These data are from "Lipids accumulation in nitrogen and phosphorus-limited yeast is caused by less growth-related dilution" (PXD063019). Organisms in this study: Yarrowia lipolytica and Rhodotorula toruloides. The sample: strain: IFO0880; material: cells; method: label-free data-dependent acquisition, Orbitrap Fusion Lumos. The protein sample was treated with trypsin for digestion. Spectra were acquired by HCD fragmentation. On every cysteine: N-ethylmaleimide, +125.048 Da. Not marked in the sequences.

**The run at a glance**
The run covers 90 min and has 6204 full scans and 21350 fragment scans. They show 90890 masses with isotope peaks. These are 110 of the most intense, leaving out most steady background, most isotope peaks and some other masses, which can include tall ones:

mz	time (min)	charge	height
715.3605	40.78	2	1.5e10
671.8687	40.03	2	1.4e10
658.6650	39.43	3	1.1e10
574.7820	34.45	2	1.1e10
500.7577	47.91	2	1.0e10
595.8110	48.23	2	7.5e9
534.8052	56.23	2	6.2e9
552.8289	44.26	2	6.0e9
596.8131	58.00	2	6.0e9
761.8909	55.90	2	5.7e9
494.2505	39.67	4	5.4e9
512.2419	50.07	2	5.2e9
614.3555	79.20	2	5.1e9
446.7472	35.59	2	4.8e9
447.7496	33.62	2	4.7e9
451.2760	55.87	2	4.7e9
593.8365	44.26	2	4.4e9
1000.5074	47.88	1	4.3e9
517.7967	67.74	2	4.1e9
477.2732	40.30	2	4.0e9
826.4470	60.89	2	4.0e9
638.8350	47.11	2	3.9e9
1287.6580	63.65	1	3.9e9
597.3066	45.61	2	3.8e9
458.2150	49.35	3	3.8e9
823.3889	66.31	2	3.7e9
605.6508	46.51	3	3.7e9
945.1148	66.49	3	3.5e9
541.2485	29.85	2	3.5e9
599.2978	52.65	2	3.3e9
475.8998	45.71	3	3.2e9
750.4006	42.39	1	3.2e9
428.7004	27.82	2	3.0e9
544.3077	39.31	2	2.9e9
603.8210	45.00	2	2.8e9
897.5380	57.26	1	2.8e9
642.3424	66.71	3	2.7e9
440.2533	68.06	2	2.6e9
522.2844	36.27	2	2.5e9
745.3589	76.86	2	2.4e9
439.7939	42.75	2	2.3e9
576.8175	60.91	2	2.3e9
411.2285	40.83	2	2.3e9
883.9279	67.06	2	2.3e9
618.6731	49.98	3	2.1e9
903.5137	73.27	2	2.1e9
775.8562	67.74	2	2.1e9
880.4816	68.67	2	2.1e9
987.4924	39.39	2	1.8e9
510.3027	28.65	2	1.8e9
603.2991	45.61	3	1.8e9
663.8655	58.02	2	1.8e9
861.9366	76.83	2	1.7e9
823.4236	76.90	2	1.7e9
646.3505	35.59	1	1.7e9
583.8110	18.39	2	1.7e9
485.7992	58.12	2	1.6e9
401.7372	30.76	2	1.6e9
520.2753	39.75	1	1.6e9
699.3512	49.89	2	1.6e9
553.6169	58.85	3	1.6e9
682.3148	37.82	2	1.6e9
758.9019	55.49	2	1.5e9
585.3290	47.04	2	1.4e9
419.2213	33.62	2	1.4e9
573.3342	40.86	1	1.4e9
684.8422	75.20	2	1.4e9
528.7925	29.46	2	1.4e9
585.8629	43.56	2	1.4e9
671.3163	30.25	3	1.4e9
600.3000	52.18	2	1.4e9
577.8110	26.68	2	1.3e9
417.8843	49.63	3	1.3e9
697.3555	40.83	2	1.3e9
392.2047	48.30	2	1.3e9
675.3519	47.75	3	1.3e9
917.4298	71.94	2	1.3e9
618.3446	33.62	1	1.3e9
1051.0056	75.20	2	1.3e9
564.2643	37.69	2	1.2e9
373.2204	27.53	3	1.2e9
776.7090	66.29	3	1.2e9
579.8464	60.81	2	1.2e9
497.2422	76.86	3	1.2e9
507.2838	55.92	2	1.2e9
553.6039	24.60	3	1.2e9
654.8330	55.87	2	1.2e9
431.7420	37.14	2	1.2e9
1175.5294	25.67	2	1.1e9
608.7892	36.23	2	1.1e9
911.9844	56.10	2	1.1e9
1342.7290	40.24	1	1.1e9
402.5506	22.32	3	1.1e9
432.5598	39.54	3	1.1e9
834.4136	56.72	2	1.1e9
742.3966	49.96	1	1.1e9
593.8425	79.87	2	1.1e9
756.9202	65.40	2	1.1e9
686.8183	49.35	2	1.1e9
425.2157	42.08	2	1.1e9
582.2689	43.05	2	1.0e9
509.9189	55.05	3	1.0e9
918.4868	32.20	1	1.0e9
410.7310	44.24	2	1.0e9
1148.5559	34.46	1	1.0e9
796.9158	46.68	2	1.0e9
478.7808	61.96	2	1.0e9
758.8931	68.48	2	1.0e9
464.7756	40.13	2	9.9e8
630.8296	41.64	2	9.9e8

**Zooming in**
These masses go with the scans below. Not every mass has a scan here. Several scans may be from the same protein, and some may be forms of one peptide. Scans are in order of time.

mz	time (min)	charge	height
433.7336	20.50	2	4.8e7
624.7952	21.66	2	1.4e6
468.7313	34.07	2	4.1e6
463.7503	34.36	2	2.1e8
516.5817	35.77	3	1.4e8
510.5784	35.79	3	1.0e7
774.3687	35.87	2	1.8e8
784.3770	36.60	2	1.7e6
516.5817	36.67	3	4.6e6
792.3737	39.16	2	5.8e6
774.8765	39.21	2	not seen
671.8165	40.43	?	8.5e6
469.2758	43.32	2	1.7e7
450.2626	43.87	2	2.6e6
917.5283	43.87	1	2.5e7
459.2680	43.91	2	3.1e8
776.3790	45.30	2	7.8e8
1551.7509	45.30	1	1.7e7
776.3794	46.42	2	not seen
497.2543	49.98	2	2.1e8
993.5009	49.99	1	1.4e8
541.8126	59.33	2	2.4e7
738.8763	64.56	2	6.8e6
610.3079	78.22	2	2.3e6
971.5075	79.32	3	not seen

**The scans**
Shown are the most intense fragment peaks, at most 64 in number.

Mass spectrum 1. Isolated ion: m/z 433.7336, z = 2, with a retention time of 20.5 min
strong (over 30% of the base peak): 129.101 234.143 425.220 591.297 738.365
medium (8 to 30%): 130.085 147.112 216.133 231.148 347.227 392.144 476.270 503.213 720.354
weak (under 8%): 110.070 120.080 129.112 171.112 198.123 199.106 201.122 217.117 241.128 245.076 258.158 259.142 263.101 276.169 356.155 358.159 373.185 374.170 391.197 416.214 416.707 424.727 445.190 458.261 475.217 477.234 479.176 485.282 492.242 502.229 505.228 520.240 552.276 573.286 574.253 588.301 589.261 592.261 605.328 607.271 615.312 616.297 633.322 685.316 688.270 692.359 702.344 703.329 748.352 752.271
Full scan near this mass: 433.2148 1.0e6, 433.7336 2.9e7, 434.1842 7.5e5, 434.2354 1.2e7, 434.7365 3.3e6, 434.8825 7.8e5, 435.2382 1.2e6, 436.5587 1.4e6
Top candidate: KFDEISK, probability 99%
Source protein: Nuclear segregation protein Bfr1 (FGENESH: predicted gene_11.119, A0A0K3CM39)
What each peak is:
imm. F: 120.08
y1-H2O+: 129.10
y1-NH3+: 130.09
y1+: 147.11
int(IS): 201.12
y2-H2O+: 216.13
y2-NH3+: 217.12
y2+: 234.14
int(DE): 245.08
b2-H2O+: 258.16
b2-NH3+: 259.14
int(FD): 263.10
b2+: 276.17
y3+: 347.23
int(DEI): 358.16
b3-H2O+: 373.19
b3-NH3+: 374.17
b3+: 391.20
int(FDE): 392.14
precursor-H2O++: 424.73
precursor-NH3++: 425.22
int(DEIS): 445.19
y4-H2O+: 458.26
y4+: 476.27
a4+: 492.24
b4-H2O+: 502.23
b4-NH3+: 503.21
int(FDEI): 505.23
b4+: 520.24
y5-H2O+: 573.29
y5+: 591.30
a5+: 605.33
b5-H2O+: 615.31
b5-NH3+: 616.30
b5+: 633.32
a6+: 692.36
b6-H2O+: 702.34
b6-NH3+: 703.33
b6+: 720.35
y6+: 738.37

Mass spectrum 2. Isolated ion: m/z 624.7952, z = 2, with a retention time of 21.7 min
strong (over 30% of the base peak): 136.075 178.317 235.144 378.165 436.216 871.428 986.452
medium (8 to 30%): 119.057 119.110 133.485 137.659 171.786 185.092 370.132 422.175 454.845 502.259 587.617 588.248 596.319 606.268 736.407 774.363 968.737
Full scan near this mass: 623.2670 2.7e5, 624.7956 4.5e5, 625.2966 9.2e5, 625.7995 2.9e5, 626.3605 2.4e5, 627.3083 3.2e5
Top candidate: YVDPSGQPTER, probability 90%
Source protein: Phosphoribosylformylglycinamidine synthase (FGENESH: predicted gene_6.483, A0A0K3CGM3)
What each peak is:
imm. Y: 136.08
int(PS): 185.09
a2+: 235.14
b3+: 378.17
y8++: 436.22
y4+: 502.26
y7+: 774.36
y8+: 871.43
y9+: 986.45

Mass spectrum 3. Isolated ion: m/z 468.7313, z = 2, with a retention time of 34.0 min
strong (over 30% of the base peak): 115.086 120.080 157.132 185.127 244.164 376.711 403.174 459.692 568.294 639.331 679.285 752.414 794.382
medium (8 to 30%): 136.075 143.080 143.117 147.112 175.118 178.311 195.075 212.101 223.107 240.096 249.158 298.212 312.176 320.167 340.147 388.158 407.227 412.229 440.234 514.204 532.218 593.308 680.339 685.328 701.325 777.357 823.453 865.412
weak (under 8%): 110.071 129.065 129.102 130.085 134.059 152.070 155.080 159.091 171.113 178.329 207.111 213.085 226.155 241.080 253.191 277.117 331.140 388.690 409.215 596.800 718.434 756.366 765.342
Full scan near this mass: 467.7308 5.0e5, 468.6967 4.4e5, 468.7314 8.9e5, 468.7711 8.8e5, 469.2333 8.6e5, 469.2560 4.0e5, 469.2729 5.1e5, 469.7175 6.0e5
Top candidate: AANSWYPK, probability 99%
Source protein: Phosphoribosylformylglycinamidine synthase (FGENESH: predicted gene_6.483, A0A0K3CGM3)
What each peak is:
a2+: 115.09
y1-H2O+: 129.10
y1-NH3+: 130.09
imm. Y: 136.08
b2+: 143.08
y1+: 147.11
imm. W: 159.09
y2-H2O+: 226.16
b3-NH3+: 240.10
y2+: 244.16
int(NSW): 388.16
y6-H2O++: 388.69
y3+: 407.23
y4+: 593.31
y5+: 680.34
y6-NH3+: 777.36
y6+: 794.38
y7+: 865.41

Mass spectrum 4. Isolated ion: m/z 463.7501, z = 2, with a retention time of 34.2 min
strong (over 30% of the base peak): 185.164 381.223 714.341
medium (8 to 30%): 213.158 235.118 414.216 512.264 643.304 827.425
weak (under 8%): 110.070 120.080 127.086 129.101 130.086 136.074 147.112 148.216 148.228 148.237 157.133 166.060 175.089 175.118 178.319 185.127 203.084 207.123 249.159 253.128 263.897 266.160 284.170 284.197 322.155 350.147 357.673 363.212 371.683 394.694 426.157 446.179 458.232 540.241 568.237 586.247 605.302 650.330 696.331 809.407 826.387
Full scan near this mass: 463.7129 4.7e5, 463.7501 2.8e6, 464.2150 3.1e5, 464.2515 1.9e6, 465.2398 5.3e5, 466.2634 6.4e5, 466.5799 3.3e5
Top candidate: VLAMMPHK, probability 99%
Source protein: Phosphoribosylformylglycinamidine synthase (FGENESH: predicted gene_6.483, A0A0K3CGM3)
What each peak is:
imm. H: 110.07
y1-H2O+: 129.10
y1-NH3+: 130.09
y1+: 147.11
int(LA-CO): 157.13
int(AM-CO): 175.09
int(LA): 185.13
a2+: 185.16
int(AM): 203.08
int(PH-CO): 207.12
b2+: 213.16
int(PH): 235.12
y2-H2O+: 266.16
y2+: 284.17
b3+: 284.20
y5++: 322.16
y6++: 357.67
y3-H2O+: 363.21
y3+: 381.22
y7++: 414.22
y4+: 512.26
y5+: 643.30
y6+: 714.34
y7+: 827.43

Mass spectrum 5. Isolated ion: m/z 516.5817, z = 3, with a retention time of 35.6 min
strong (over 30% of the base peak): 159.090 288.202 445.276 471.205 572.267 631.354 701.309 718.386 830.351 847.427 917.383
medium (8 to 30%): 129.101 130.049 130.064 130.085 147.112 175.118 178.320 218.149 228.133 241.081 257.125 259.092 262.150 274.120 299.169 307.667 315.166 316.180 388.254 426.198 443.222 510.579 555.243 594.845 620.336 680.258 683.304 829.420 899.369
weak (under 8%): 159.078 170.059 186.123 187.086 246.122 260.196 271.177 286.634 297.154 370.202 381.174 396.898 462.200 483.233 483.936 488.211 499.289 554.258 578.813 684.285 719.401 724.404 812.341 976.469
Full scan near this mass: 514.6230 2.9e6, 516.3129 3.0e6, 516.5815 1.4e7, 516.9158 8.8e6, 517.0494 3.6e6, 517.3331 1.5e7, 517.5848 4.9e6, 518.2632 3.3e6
Top candidate: KGEQEEESWGGLAK, probability 99%
Source protein: Nuclear segregation protein Bfr1 (FGENESH: predicted gene_11.119, A0A0K3CM39)
What each peak is:
y1-H2O+: 129.10
y1-NH3+: 130.09
y1+: 147.11
imm. W: 159.09
b2+: 186.12
y2+: 218.15
int(GGL): 228.13
int(EE-H2O): 241.08
int(SW-CO): 246.12
int(EE): 259.09
int(SW): 274.12
b5++: 286.63
b3-H2O+: 297.15
int(GGLA): 299.17
y6-NH3++: 307.67
b3+: 315.17
y6++: 316.18
y4+: 388.25
b4-NH3+: 426.20
b4+: 443.22
y5+: 445.28
precursor-H2O+++: 510.58
b5-H2O+: 554.26
b5-NH3+: 555.24
b5+: 572.27
y6+: 631.35
b6-H2O+: 683.30
b6-NH3+: 684.29
b6+: 701.31
y7+: 718.39
b7-H2O+: 812.34
y8-H2O+: 829.42
b7+: 830.35
y8+: 847.43
b8-H2O+: 899.37
b8+: 917.38
y9+: 976.47

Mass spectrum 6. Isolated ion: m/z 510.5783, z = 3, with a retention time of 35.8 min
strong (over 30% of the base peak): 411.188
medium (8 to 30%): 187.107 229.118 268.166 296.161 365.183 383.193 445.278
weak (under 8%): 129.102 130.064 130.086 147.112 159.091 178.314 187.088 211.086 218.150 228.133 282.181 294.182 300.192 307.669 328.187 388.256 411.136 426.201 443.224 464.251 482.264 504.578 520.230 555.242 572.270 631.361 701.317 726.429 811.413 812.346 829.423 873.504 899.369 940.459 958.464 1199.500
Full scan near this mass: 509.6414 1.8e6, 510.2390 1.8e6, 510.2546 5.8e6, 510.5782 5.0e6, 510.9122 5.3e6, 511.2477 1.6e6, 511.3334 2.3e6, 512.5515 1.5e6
Relative to scan 5, this peptide measures about 18.01 Da lighter. The peaks in common include that scan's b4+, b5+, b6+, y1+, y2+, y4+, y5+ and y6+. Shifted by that mass: scan 5's b7+ to 812.35, b8+ to 899.37, y8+ to 829.42, y9+ to 958.46.
Top candidate: KGEQEEE[-18.0106]SWGGLAK, probability 65%; KGEQEEES[-18.0106]WGGLAK, probability 25%
The site of the modification is ambiguous.
Source protein: Nuclear segregation protein Bfr1 (FGENESH: predicted gene_11.119, A0A0K3CM39)
What each peak is (first sequence):
y1-H2O+: 129.10
y1-NH3+: 130.09
y1+: 147.11
imm. W: 159.09
y2+: 218.15
y6-NH3++: 307.67
y4+: 388.26
b4-NH3+: 426.20
b4+: 443.22
y5+: 445.28
precursor-H2O+++: 504.58
b5-NH3+: 555.24
b5+: 572.27
y6+: 631.36
b6+: 701.32
y8-H2O+: 811.41
b7+: 812.35
y8+: 829.42
b8+: 899.37
y9-H2O+: 940.46
y9+: 958.46
b11+: 1199.50

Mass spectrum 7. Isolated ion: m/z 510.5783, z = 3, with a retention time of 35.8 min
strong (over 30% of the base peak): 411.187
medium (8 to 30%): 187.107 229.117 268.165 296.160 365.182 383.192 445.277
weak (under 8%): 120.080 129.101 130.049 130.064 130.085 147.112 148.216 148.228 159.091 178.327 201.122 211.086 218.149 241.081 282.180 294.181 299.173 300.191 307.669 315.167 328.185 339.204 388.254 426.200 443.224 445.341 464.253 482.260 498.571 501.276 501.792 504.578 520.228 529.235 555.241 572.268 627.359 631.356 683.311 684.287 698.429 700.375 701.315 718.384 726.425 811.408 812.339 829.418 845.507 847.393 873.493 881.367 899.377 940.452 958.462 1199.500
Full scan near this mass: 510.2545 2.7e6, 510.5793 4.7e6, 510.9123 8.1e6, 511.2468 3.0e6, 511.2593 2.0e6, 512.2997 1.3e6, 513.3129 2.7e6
Relative to scan 5, this peptide measures about 18.01 Da lighter. Recurring here: scan 5's b5+, b6+, y1+, y2+, y4+, y5+, y6+ and y7+. Shifted by that mass: scan 5's b7+ to 812.34, b8+ to 899.38, y8+ to 829.42, y9+ to 958.46.
Top candidate: KGEQEEE[-18.0106]SWGGLAK, probability 75%; KGEQEEES[-18.0106]WGGLAK, probability 15%
The site of the modification is ambiguous.
Source protein: Nuclear segregation protein Bfr1 (FGENESH: predicted gene_11.119, A0A0K3CM39)
What each peak is (first sequence):
y1-H2O+: 129.10
y1-NH3+: 130.09
y1+: 147.11
imm. W: 159.09
y2-NH3+: 201.12
y2+: 218.15
int(GGLA): 299.17
y6-NH3++: 307.67
b3+: 315.17
y4+: 388.25
b4-NH3+: 426.20
b4+: 443.22
y5+: 445.28
precursor-H2O+++: 504.58
b5-NH3+: 555.24
b5+: 572.27
y6+: 631.36
b6-H2O+: 683.31
b6-NH3+: 684.29
y7-H2O+: 700.38
b6+: 701.32
y7+: 718.38
y8-H2O+: 811.41
b7+: 812.34
y8+: 829.42
b8-H2O+: 881.37
b8+: 899.38
y9-H2O+: 940.45
y9+: 958.46
b11+: 1199.50

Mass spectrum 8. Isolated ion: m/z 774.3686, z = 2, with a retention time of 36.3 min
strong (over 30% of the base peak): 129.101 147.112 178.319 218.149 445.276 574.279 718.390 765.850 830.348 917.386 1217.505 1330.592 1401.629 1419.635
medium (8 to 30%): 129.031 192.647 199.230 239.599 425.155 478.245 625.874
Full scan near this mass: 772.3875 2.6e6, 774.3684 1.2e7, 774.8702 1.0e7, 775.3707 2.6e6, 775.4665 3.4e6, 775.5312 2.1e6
Same neutral mass as scan 5, at another charge. Recurring here: that scan's b7+, b8+, y1+, y2+, y5+ and y7+.
Top candidate: KGEQEEESWGGLAK, probability 99%
Source protein: Nuclear segregation protein Bfr1 (FGENESH: predicted gene_11.119, A0A0K3CM39)
What each peak is:
y1-H2O+: 129.10
y1+: 147.11
y2+: 218.15
y5+: 445.28
y7+: 718.39
precursor-NH3++: 765.85
b7+: 830.35
b8+: 917.39
b11+: 1217.51
b12+: 1330.59
b13+: 1401.63
y13+: 1419.64

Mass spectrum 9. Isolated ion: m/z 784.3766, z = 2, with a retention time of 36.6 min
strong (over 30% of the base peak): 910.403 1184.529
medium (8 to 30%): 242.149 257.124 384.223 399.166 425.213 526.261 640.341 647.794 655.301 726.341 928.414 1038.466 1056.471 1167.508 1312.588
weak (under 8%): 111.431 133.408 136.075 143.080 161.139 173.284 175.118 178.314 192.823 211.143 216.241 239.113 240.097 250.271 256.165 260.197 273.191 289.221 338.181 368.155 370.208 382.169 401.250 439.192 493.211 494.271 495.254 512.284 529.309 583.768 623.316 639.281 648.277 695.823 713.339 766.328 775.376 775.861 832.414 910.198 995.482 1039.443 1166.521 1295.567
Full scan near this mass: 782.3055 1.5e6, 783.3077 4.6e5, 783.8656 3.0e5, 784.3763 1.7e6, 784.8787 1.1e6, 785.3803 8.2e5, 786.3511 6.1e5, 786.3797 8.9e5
Top candidate: AALQQQW[+15.9949]AETSYR, probability 90%
Source protein: Phosphoribosylformylglycinamidine synthase (FGENESH: predicted gene_6.483, A0A0K3CGM3)
What each peak is:
imm. Y: 136.08
b2+: 143.08
y1+: 175.12
int(LQ): 242.15
b3+: 256.17
int(QQ): 257.12
y2+: 338.18
int(LQQ): 370.21
b4+: 384.22
y3+: 425.21
b5-H2O+: 494.27
b5-NH3+: 495.25
b5+: 512.28
y4+: 526.26
y9-H2O++: 583.77
b6-NH3+: 623.32
b6+: 640.34
y10-H2O++: 647.79
y10-NH3++: 648.28
y5+: 655.30
y11++: 713.34
y6+: 726.34
precursor-H2O++: 775.38
precursor-NH3++: 775.86
y7-H2O+: 910.40
y7+: 928.41
y8-H2O+: 1038.47
y8-NH3+: 1039.44
y8+: 1056.47
y9-H2O+: 1166.52
y9-NH3+: 1167.51
y9+: 1184.53
y10-NH3+: 1295.57
y10+: 1312.59

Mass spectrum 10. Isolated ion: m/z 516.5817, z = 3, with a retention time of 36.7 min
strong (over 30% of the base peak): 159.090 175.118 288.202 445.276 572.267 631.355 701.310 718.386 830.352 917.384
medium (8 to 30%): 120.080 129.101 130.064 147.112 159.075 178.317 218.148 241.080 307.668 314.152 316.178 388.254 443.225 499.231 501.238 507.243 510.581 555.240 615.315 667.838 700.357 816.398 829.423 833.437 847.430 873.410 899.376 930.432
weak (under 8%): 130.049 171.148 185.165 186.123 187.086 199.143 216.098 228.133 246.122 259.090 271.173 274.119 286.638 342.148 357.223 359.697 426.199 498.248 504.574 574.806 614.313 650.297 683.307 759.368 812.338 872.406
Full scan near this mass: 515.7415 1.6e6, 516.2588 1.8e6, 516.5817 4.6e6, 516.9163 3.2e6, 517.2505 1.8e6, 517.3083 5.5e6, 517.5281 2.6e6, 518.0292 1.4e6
Same precursor as scan 5. Recurring here: that scan's y1+, y2+, y4+, y5+, y6+, y6++, y7+ and y8+.
Top candidate: KGEQEEESWGGLAK, probability 99%
Source protein: Nuclear segregation protein Bfr1 (FGENESH: predicted gene_11.119, A0A0K3CM39)
What each peak is:
y1-H2O+: 129.10
y1+: 147.11
imm. W: 159.09
b2+: 186.12
y2+: 218.15
int(GGL): 228.13
int(EE-H2O): 241.08
int(SW-CO): 246.12
int(EE): 259.09
int(SW): 274.12
b5++: 286.64
y6-NH3++: 307.67
y6++: 316.18
y7++: 359.70
y4+: 388.25
b4-NH3+: 426.20
b4+: 443.23
y5+: 445.28
precursor-H2O+++: 510.58
b5-NH3+: 555.24
b5+: 572.27
y6+: 631.36
b6+: 701.31
y7+: 718.39
b7-H2O+: 812.34
y8-H2O+: 829.42
b7+: 830.35
y8+: 847.43
b8-H2O+: 899.38
b8+: 917.38

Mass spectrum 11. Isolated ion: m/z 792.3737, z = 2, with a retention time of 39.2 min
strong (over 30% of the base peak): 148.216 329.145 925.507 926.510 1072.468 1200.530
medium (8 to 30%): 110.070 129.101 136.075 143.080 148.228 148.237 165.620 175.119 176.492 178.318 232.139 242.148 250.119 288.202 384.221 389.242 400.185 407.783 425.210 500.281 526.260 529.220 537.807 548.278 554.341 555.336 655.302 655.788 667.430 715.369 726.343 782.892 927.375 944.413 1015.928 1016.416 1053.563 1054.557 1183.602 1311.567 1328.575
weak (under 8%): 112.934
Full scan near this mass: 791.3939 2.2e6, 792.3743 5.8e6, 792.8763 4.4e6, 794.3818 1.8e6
Compared with scan 9, this peptide measures about 15.99 Da heavier. Recurring here: that scan's b2+, b4+, y1+, y3+, y4+, y5+ and y6+. Shifted by that mass: that scan's y7+ to 944.41, y8+ to 1072.47, y9+ to 1200.53, y10+ to 1328.58.
Top candidate: AALQQQW[+31.9898]AETSYR, probability 90%
Source protein: Phosphoribosylformylglycinamidine synthase (FGENESH: predicted gene_6.483, A0A0K3CGM3)
What each peak is:
imm. Y: 136.08
b2+: 143.08
y1+: 175.12
b4+: 384.22
y3+: 425.21
y4+: 526.26
y5+: 655.30
y10-H2O++: 655.79
y6+: 726.34
y7-NH3+: 927.38
y7+: 944.41
y8+: 1072.47
y9+: 1200.53
y10-NH3+: 1311.57
y10+: 1328.58

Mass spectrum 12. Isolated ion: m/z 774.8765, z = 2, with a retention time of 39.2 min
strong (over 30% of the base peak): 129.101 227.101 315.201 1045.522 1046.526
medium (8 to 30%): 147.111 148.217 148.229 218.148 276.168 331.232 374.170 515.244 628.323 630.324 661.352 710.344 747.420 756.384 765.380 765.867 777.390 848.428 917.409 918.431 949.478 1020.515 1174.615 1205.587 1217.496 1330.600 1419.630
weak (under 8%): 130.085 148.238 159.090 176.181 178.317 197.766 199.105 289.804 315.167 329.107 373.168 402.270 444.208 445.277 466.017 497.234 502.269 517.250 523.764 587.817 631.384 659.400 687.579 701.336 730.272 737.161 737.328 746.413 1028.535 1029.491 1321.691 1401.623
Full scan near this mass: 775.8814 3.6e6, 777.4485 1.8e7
Top candidate: AGNTGQATAFINGGNR, probability 90%
Source protein: RNA helicase (FGENESH: predicted gene_2.381, A0A0K3CDW2)
What each peak is:
y5+: 517.25
y6+: 630.32
precursor-H2O++: 765.87
y7+: 777.39
y8+: 848.43
y9+: 949.48
y10+: 1020.52
y12+: 1205.59

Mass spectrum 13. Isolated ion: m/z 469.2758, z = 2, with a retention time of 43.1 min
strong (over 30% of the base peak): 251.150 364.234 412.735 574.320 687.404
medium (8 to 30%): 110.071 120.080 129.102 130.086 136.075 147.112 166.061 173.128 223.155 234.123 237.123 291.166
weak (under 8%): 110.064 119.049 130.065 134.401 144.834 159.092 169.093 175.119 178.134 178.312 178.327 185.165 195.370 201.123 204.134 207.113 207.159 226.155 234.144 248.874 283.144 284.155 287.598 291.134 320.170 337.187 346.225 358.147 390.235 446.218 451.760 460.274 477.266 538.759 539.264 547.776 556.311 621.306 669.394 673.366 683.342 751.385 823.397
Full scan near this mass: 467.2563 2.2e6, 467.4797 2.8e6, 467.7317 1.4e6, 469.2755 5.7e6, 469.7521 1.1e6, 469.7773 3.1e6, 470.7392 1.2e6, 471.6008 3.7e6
Top candidate: LHLPSVGSK, probability 99%
Source protein: Phosphoribosylformylglycinamidine synthase (FGENESH: predicted gene_6.483, A0A0K3CGM3)
What each peak is:
imm. H: 110.07
y1-H2O+: 129.10
y1-NH3+: 130.09
y1+: 147.11
a2+: 223.16
y2+: 234.14
b2+: 251.15
y3+: 291.17
b3-H2O+: 346.23
b3+: 364.23
y4+: 390.24
y8++: 412.74
precursor-H2O++: 460.27
y5+: 477.27
y6-H2O+: 556.31
y6+: 574.32
y7-H2O+: 669.39
y7+: 687.40

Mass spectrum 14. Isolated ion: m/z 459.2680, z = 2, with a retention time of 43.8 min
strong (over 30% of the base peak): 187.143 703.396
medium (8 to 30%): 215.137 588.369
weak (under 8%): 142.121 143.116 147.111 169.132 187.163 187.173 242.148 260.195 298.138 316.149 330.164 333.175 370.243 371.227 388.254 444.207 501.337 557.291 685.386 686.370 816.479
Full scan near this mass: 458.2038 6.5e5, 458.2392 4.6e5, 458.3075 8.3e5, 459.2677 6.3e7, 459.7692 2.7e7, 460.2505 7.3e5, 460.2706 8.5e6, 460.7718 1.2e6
Top candidate: TIDSLQLK, probability 99%
Source protein: Nuclear segregation protein Bfr1 (FGENESH: predicted gene_11.119, A0A0K3CM39)
What each peak is:
y1+: 147.11
a2+: 187.14
b2+: 215.14
int(LQ): 242.15
y2+: 260.20
int(IDS-H2O): 298.14
int(IDS): 316.15
b3+: 330.16
y3-H2O+: 370.24
y3-NH3+: 371.23
y3+: 388.25
int(DSLQ): 444.21
y4+: 501.34
y5+: 588.37
y6-H2O+: 685.39
y6-NH3+: 686.37
y6+: 703.40
y7+: 816.48

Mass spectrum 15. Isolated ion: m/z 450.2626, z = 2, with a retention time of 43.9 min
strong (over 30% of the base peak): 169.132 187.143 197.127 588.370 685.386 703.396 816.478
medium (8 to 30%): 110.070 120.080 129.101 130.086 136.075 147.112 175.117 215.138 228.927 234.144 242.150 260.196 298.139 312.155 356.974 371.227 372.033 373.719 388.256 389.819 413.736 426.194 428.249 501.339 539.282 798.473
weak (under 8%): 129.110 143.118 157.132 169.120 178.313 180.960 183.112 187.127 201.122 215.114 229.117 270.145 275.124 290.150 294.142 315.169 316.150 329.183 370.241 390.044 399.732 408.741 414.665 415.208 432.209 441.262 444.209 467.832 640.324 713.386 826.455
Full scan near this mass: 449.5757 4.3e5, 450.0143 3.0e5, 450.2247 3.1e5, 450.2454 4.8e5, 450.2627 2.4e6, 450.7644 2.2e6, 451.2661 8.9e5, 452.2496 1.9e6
Against scan 14, the neutral mass is about 18.01 Da lighter. Shared peaks include scan 14's y1+, y2+, y3+, y4+, y5+, y6+ and y7+. Moved by the same mass: scan 14's b2+ to 197.13, b3+ to 312.16.
Top candidate: T[-18.0106]IDSLQLK, probability 85%; TID[-18.0106]SLQLK, probability 5%
The site of the modification is ambiguous.
Source protein: Nuclear segregation protein Bfr1 (FGENESH: predicted gene_11.119, A0A0K3CM39)
What each peak is (first sequence):
y1-H2O+: 129.10
y1-NH3+: 130.09
y1+: 147.11
a2+: 169.13
int(SL-H2O): 183.11
b2+: 197.13
int(SL): 201.12
int(ID): 229.12
int(LQ): 242.15
y2+: 260.20
b3-H2O+: 294.14
int(IDS-H2O): 298.14
b3+: 312.16
int(IDS): 316.15
int(SLQ): 329.18
y3-H2O+: 370.24
y3-NH3+: 371.23
y3+: 388.26
y7-H2O++: 399.73
y7++: 408.74
precursor-H2O++: 441.26
int(DSLQ): 444.21
y4+: 501.34
y5+: 588.37
b6+: 640.32
y6-H2O+: 685.39
y6+: 703.40
y7-H2O+: 798.47
y7+: 816.48

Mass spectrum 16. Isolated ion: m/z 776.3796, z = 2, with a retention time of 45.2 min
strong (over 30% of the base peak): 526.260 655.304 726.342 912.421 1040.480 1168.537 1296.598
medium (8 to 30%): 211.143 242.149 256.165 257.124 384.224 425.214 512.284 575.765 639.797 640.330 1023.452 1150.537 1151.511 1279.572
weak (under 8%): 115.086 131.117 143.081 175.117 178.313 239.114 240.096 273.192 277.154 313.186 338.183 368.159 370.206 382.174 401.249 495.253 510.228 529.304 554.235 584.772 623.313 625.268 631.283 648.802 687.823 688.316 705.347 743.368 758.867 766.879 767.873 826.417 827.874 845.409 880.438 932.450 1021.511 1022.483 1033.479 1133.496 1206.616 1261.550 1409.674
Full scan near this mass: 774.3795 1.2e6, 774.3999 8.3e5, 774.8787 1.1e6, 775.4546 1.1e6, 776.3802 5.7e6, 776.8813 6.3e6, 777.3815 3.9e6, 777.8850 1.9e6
Relative to scan 9, the neutral mass is about 15.99 Da lighter. The peaks in common include that scan's b4+, b5+, y1+, y2+, y3+, y4+, y5+ and y6+. Moved by the same mass, divided by the ion's charge: scan 9's y7+ to 912.42, y8+ to 1040.48, y9+ to 1168.54, y10+ to 1296.60, y11++ to 705.35.
Top candidate: AALQQQWAETSYR, probability 99%
Source protein: Phosphoribosylformylglycinamidine synthase (FGENESH: predicted gene_6.483, A0A0K3CGM3)
What each peak is:
a2+: 115.09
b2+: 143.08
y1+: 175.12
int(LQ): 242.15
b3+: 256.17
int(QQ): 257.12
int(ALQ): 313.19
y2+: 338.18
int(LQQ): 370.21
b4+: 384.22
y3+: 425.21
b5-NH3+: 495.25
b5+: 512.28
y4+: 526.26
y9-H2O++: 575.77
y9++: 584.77
b6-NH3+: 623.31
y10-H2O++: 639.80
y10++: 648.80
y5+: 655.30
y11++: 705.35
y6+: 726.34
precursor-NH3++: 767.87
b7+: 826.42
b8-NH3+: 880.44
y7+: 912.42
y8-NH3+: 1023.45
y8+: 1040.48
y9-H2O+: 1150.54
y9-NH3+: 1151.51
y9+: 1168.54
y10-NH3+: 1279.57
y10+: 1296.60
y11+: 1409.67

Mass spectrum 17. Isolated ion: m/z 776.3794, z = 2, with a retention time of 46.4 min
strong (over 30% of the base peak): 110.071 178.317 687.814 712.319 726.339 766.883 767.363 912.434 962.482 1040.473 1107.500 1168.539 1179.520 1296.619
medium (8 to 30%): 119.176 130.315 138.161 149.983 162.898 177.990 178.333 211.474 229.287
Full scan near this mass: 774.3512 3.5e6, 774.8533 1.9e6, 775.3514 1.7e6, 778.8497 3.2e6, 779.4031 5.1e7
Same precursor as scan 16. Recurring here: that scan's y6+, y7+, y8+, y9+ and y10+.
Top candidate: AALQQQWAETSYR, probability 90%
Source protein: Phosphoribosylformylglycinamidine synthase (FGENESH: predicted gene_6.483, A0A0K3CGM3)
What each peak is:
y6+: 726.34
precursor-H2O++: 767.36
y7+: 912.43
y8+: 1040.47
y9+: 1168.54
y10+: 1296.62

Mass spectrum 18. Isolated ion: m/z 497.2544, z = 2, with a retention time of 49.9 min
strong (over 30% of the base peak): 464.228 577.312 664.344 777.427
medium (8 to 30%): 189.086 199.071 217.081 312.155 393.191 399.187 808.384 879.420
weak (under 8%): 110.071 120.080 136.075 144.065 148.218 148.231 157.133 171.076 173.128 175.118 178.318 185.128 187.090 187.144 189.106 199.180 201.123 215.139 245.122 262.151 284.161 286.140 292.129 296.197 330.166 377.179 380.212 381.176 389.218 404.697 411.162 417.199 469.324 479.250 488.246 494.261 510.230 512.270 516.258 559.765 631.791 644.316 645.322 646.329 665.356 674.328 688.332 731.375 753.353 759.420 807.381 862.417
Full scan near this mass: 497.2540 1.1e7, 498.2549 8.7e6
Top candidate: DTLSLAMSR, probability 99%
Source protein: Proteasome subunit beta (FGENESH: predicted gene_5.109, A0A0K3CCR2)
What each peak is:
int(LA-CO): 157.13
int(LS-CO): 173.13
y1+: 175.12
int(LA): 185.13
int(TL-CO): 187.14
a2+: 189.09
b2-H2O+: 199.07
int(LS): 201.12
int(TL): 215.14
b2+: 217.08
y2-NH3+: 245.12
y2+: 262.15
b3-H2O+: 312.16
b3+: 330.17
y7-H2O++: 380.21
y7++: 389.22
y3+: 393.19
b4-H2O+: 399.19
b4+: 417.20
y4+: 464.23
precursor-H2O++: 488.25
b5-H2O+: 512.27
y5+: 577.31
y6-H2O+: 646.33
y6+: 664.34
y7-H2O+: 759.42
y7+: 777.43

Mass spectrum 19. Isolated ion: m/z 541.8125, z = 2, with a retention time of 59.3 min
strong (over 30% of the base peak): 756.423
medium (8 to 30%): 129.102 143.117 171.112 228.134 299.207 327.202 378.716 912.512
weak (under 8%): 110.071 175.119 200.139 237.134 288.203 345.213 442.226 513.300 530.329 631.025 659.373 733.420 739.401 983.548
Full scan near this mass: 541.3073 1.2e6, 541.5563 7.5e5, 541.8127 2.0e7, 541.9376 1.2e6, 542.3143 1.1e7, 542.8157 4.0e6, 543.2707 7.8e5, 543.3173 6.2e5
Top candidate: VAGVPELEIR, probability 99%
Source protein: Nuclear segregation protein Bfr1 (FGENESH: predicted gene_11.119, A0A0K3CM39)
What each peak is:
a2+: 143.12
b2+: 171.11
y1+: 175.12
a3+: 200.14
b3+: 228.13
y2+: 288.20
a4+: 299.21
b4+: 327.20
y6++: 378.72
y4-NH3+: 513.30
y4+: 530.33
y5+: 659.37
y6-NH3+: 739.40
y6+: 756.42
y8+: 912.51
y9+: 983.55

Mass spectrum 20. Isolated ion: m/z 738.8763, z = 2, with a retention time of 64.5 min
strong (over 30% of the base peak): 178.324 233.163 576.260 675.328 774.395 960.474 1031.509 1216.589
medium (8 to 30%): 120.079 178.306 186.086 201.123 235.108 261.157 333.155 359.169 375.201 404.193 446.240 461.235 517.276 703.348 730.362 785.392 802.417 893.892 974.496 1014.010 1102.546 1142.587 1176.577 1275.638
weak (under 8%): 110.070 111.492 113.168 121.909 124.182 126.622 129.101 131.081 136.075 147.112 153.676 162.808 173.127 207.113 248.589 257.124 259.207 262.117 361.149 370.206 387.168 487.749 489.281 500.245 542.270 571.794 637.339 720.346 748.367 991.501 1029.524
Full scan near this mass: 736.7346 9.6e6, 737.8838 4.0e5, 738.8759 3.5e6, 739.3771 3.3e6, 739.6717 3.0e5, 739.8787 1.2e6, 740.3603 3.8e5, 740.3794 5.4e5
Top candidate: IFNAAWVVDGQEK, probability 99%
Source protein: Phosphoribosylformylglycinamidine synthase (FGENESH: predicted gene_6.483, A0A0K3CGM3)
What each peak is:
imm. F: 120.08
y1-H2O+: 129.10
y1+: 147.11
int(NA): 186.09
a2+: 233.16
int(NAA): 257.12
b2+: 261.16
int(FN): 262.12
int(FNA): 333.16
b3+: 375.20
int(FNAA): 404.19
b4+: 446.24
y4+: 461.24
a5+: 489.28
b5-NH3+: 500.25
b5+: 517.28
y5+: 576.26
y6+: 675.33
b6+: 703.35
precursor-NH3++: 730.36
y7+: 774.40
b7-NH3+: 785.39
b7+: 802.42
y8+: 960.47
y9+: 1031.51
y10+: 1102.55
y11+: 1216.59

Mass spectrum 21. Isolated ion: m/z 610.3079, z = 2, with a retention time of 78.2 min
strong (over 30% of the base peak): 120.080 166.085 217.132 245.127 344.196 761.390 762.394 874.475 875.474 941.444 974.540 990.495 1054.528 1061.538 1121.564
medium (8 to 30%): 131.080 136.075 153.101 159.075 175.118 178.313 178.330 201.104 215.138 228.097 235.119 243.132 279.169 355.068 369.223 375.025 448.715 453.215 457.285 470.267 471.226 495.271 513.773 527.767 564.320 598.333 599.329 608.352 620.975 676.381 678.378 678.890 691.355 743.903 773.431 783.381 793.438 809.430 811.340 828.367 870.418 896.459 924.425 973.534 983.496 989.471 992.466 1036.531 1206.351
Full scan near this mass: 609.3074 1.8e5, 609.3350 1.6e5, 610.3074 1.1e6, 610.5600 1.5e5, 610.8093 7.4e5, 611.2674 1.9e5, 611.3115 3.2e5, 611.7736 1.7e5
Top candidate: no reliable match

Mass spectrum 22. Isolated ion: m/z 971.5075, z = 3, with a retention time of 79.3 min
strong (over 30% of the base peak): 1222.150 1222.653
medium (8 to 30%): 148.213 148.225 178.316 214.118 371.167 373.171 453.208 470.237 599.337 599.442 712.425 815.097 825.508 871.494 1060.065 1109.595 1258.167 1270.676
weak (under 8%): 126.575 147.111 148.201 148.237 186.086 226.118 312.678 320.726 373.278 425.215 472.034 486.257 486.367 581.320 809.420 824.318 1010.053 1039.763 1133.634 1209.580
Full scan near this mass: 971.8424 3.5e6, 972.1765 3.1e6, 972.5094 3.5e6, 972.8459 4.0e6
Top candidate: VNANAPQVTSVDAVYIHYVEPVSLAAGK, probability 90%
Source protein: Phosphoribosylformylglycinamidine synthase (FGENESH: predicted gene_6.483, A0A0K3CGM3)
What each peak is:
y1+: 147.11
b2+: 214.12
int(NANA): 371.17
int(SVDA): 373.17
b5-NH3+: 453.21
b5+: 470.24
y9+: 871.49
y20++: 1060.07
y21++: 1109.60
y11+: 1133.63
y23++: 1222.15
y23++ M+1: 1222.65
y12+: 1270.68

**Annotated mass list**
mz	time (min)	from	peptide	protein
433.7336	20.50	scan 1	KFDEISK	Nuclear segregation protein Bfr1 (A0A0K3CM39)
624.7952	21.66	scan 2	YVDPSGQPTER	Phosphoribosylformylglycinamidine synthase (A0A0K3CGM3)
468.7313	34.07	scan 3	AANSWYPK	Phosphoribosylformylglycinamidine synthase (A0A0K3CGM3)
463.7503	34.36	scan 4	VLAMMPHK	Phosphoribosylformylglycinamidine synthase (A0A0K3CGM3)
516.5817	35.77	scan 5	KGEQEEESWGGLAK	Nuclear segregation protein Bfr1 (A0A0K3CM39)
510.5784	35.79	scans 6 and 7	KGEQEEE[-18.0106]SWGGLAK (site uncertain)	Nuclear segregation protein Bfr1 (A0A0K3CM39)
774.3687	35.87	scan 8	KGEQEEESWGGLAK	Nuclear segregation protein Bfr1 (A0A0K3CM39)
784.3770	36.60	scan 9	AALQQQW[+15.9949]AETSYR	Phosphoribosylformylglycinamidine synthase (A0A0K3CGM3)
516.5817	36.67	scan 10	KGEQEEESWGGLAK	Nuclear segregation protein Bfr1 (A0A0K3CM39)
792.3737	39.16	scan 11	AALQQQW[+31.9898]AETSYR	Phosphoribosylformylglycinamidine synthase (A0A0K3CGM3)
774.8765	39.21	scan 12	AGNTGQATAFINGGNR	RNA helicase (A0A0K3CDW2)
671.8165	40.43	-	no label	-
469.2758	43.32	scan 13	LHLPSVGSK	Phosphoribosylformylglycinamidine synthase (A0A0K3CGM3)
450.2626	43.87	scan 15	T[-18.0106]IDSLQLK (site uncertain)	Nuclear segregation protein Bfr1 (A0A0K3CM39)
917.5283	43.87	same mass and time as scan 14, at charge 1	TIDSLQLK	Nuclear segregation protein Bfr1 (A0A0K3CM39)
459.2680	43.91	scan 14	TIDSLQLK	Nuclear segregation protein Bfr1 (A0A0K3CM39)
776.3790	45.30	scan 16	AALQQQWAETSYR	Phosphoribosylformylglycinamidine synthase (A0A0K3CGM3)
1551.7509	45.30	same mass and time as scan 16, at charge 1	AALQQQWAETSYR	Phosphoribosylformylglycinamidine synthase (A0A0K3CGM3)
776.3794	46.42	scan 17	AALQQQWAETSYR	Phosphoribosylformylglycinamidine synthase (A0A0K3CGM3)
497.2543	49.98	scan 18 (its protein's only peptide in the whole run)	DTLSLAMSR	Proteasome subunit beta (A0A0K3CCR2) (rests on one peptide)
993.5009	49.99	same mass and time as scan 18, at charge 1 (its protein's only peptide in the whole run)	DTLSLAMSR	Proteasome subunit beta (A0A0K3CCR2) (rests on one peptide)
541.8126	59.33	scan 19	VAGVPELEIR	Nuclear segregation protein Bfr1 (A0A0K3CM39)
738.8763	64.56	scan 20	IFNAAWVVDGQEK	Phosphoribosylformylglycinamidine synthase (A0A0K3CGM3)
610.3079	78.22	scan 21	no label	-
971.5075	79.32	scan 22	VNANAPQVTSVDAVYIHYVEPVSLAAGK	Phosphoribosylformylglycinamidine synthase (A0A0K3CGM3)

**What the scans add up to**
- Scans 1, 5, 6, 7, 8, 10, 14, 15 and 19: 4 peptides of Nuclear segregation protein Bfr1 (FGENESH: predicted gene_11.119, A0A0K3CM39). These scans cover residues 246-252, 371-380, 396-409 and 463-470 of its 560 residues.
- Scans 2, 3, 4, 9, 11, 13, 16, 17, 20 and 22: 7 peptides of Phosphoribosylformylglycinamidine synthase (FGENESH: predicted gene_6.483, A0A0K3CGM3). These scans cover residues 22-49, 250-262, 690-698, 1043-1055, 1293-1303, 1325-1332 and 1339-1346 of its 1370 residues.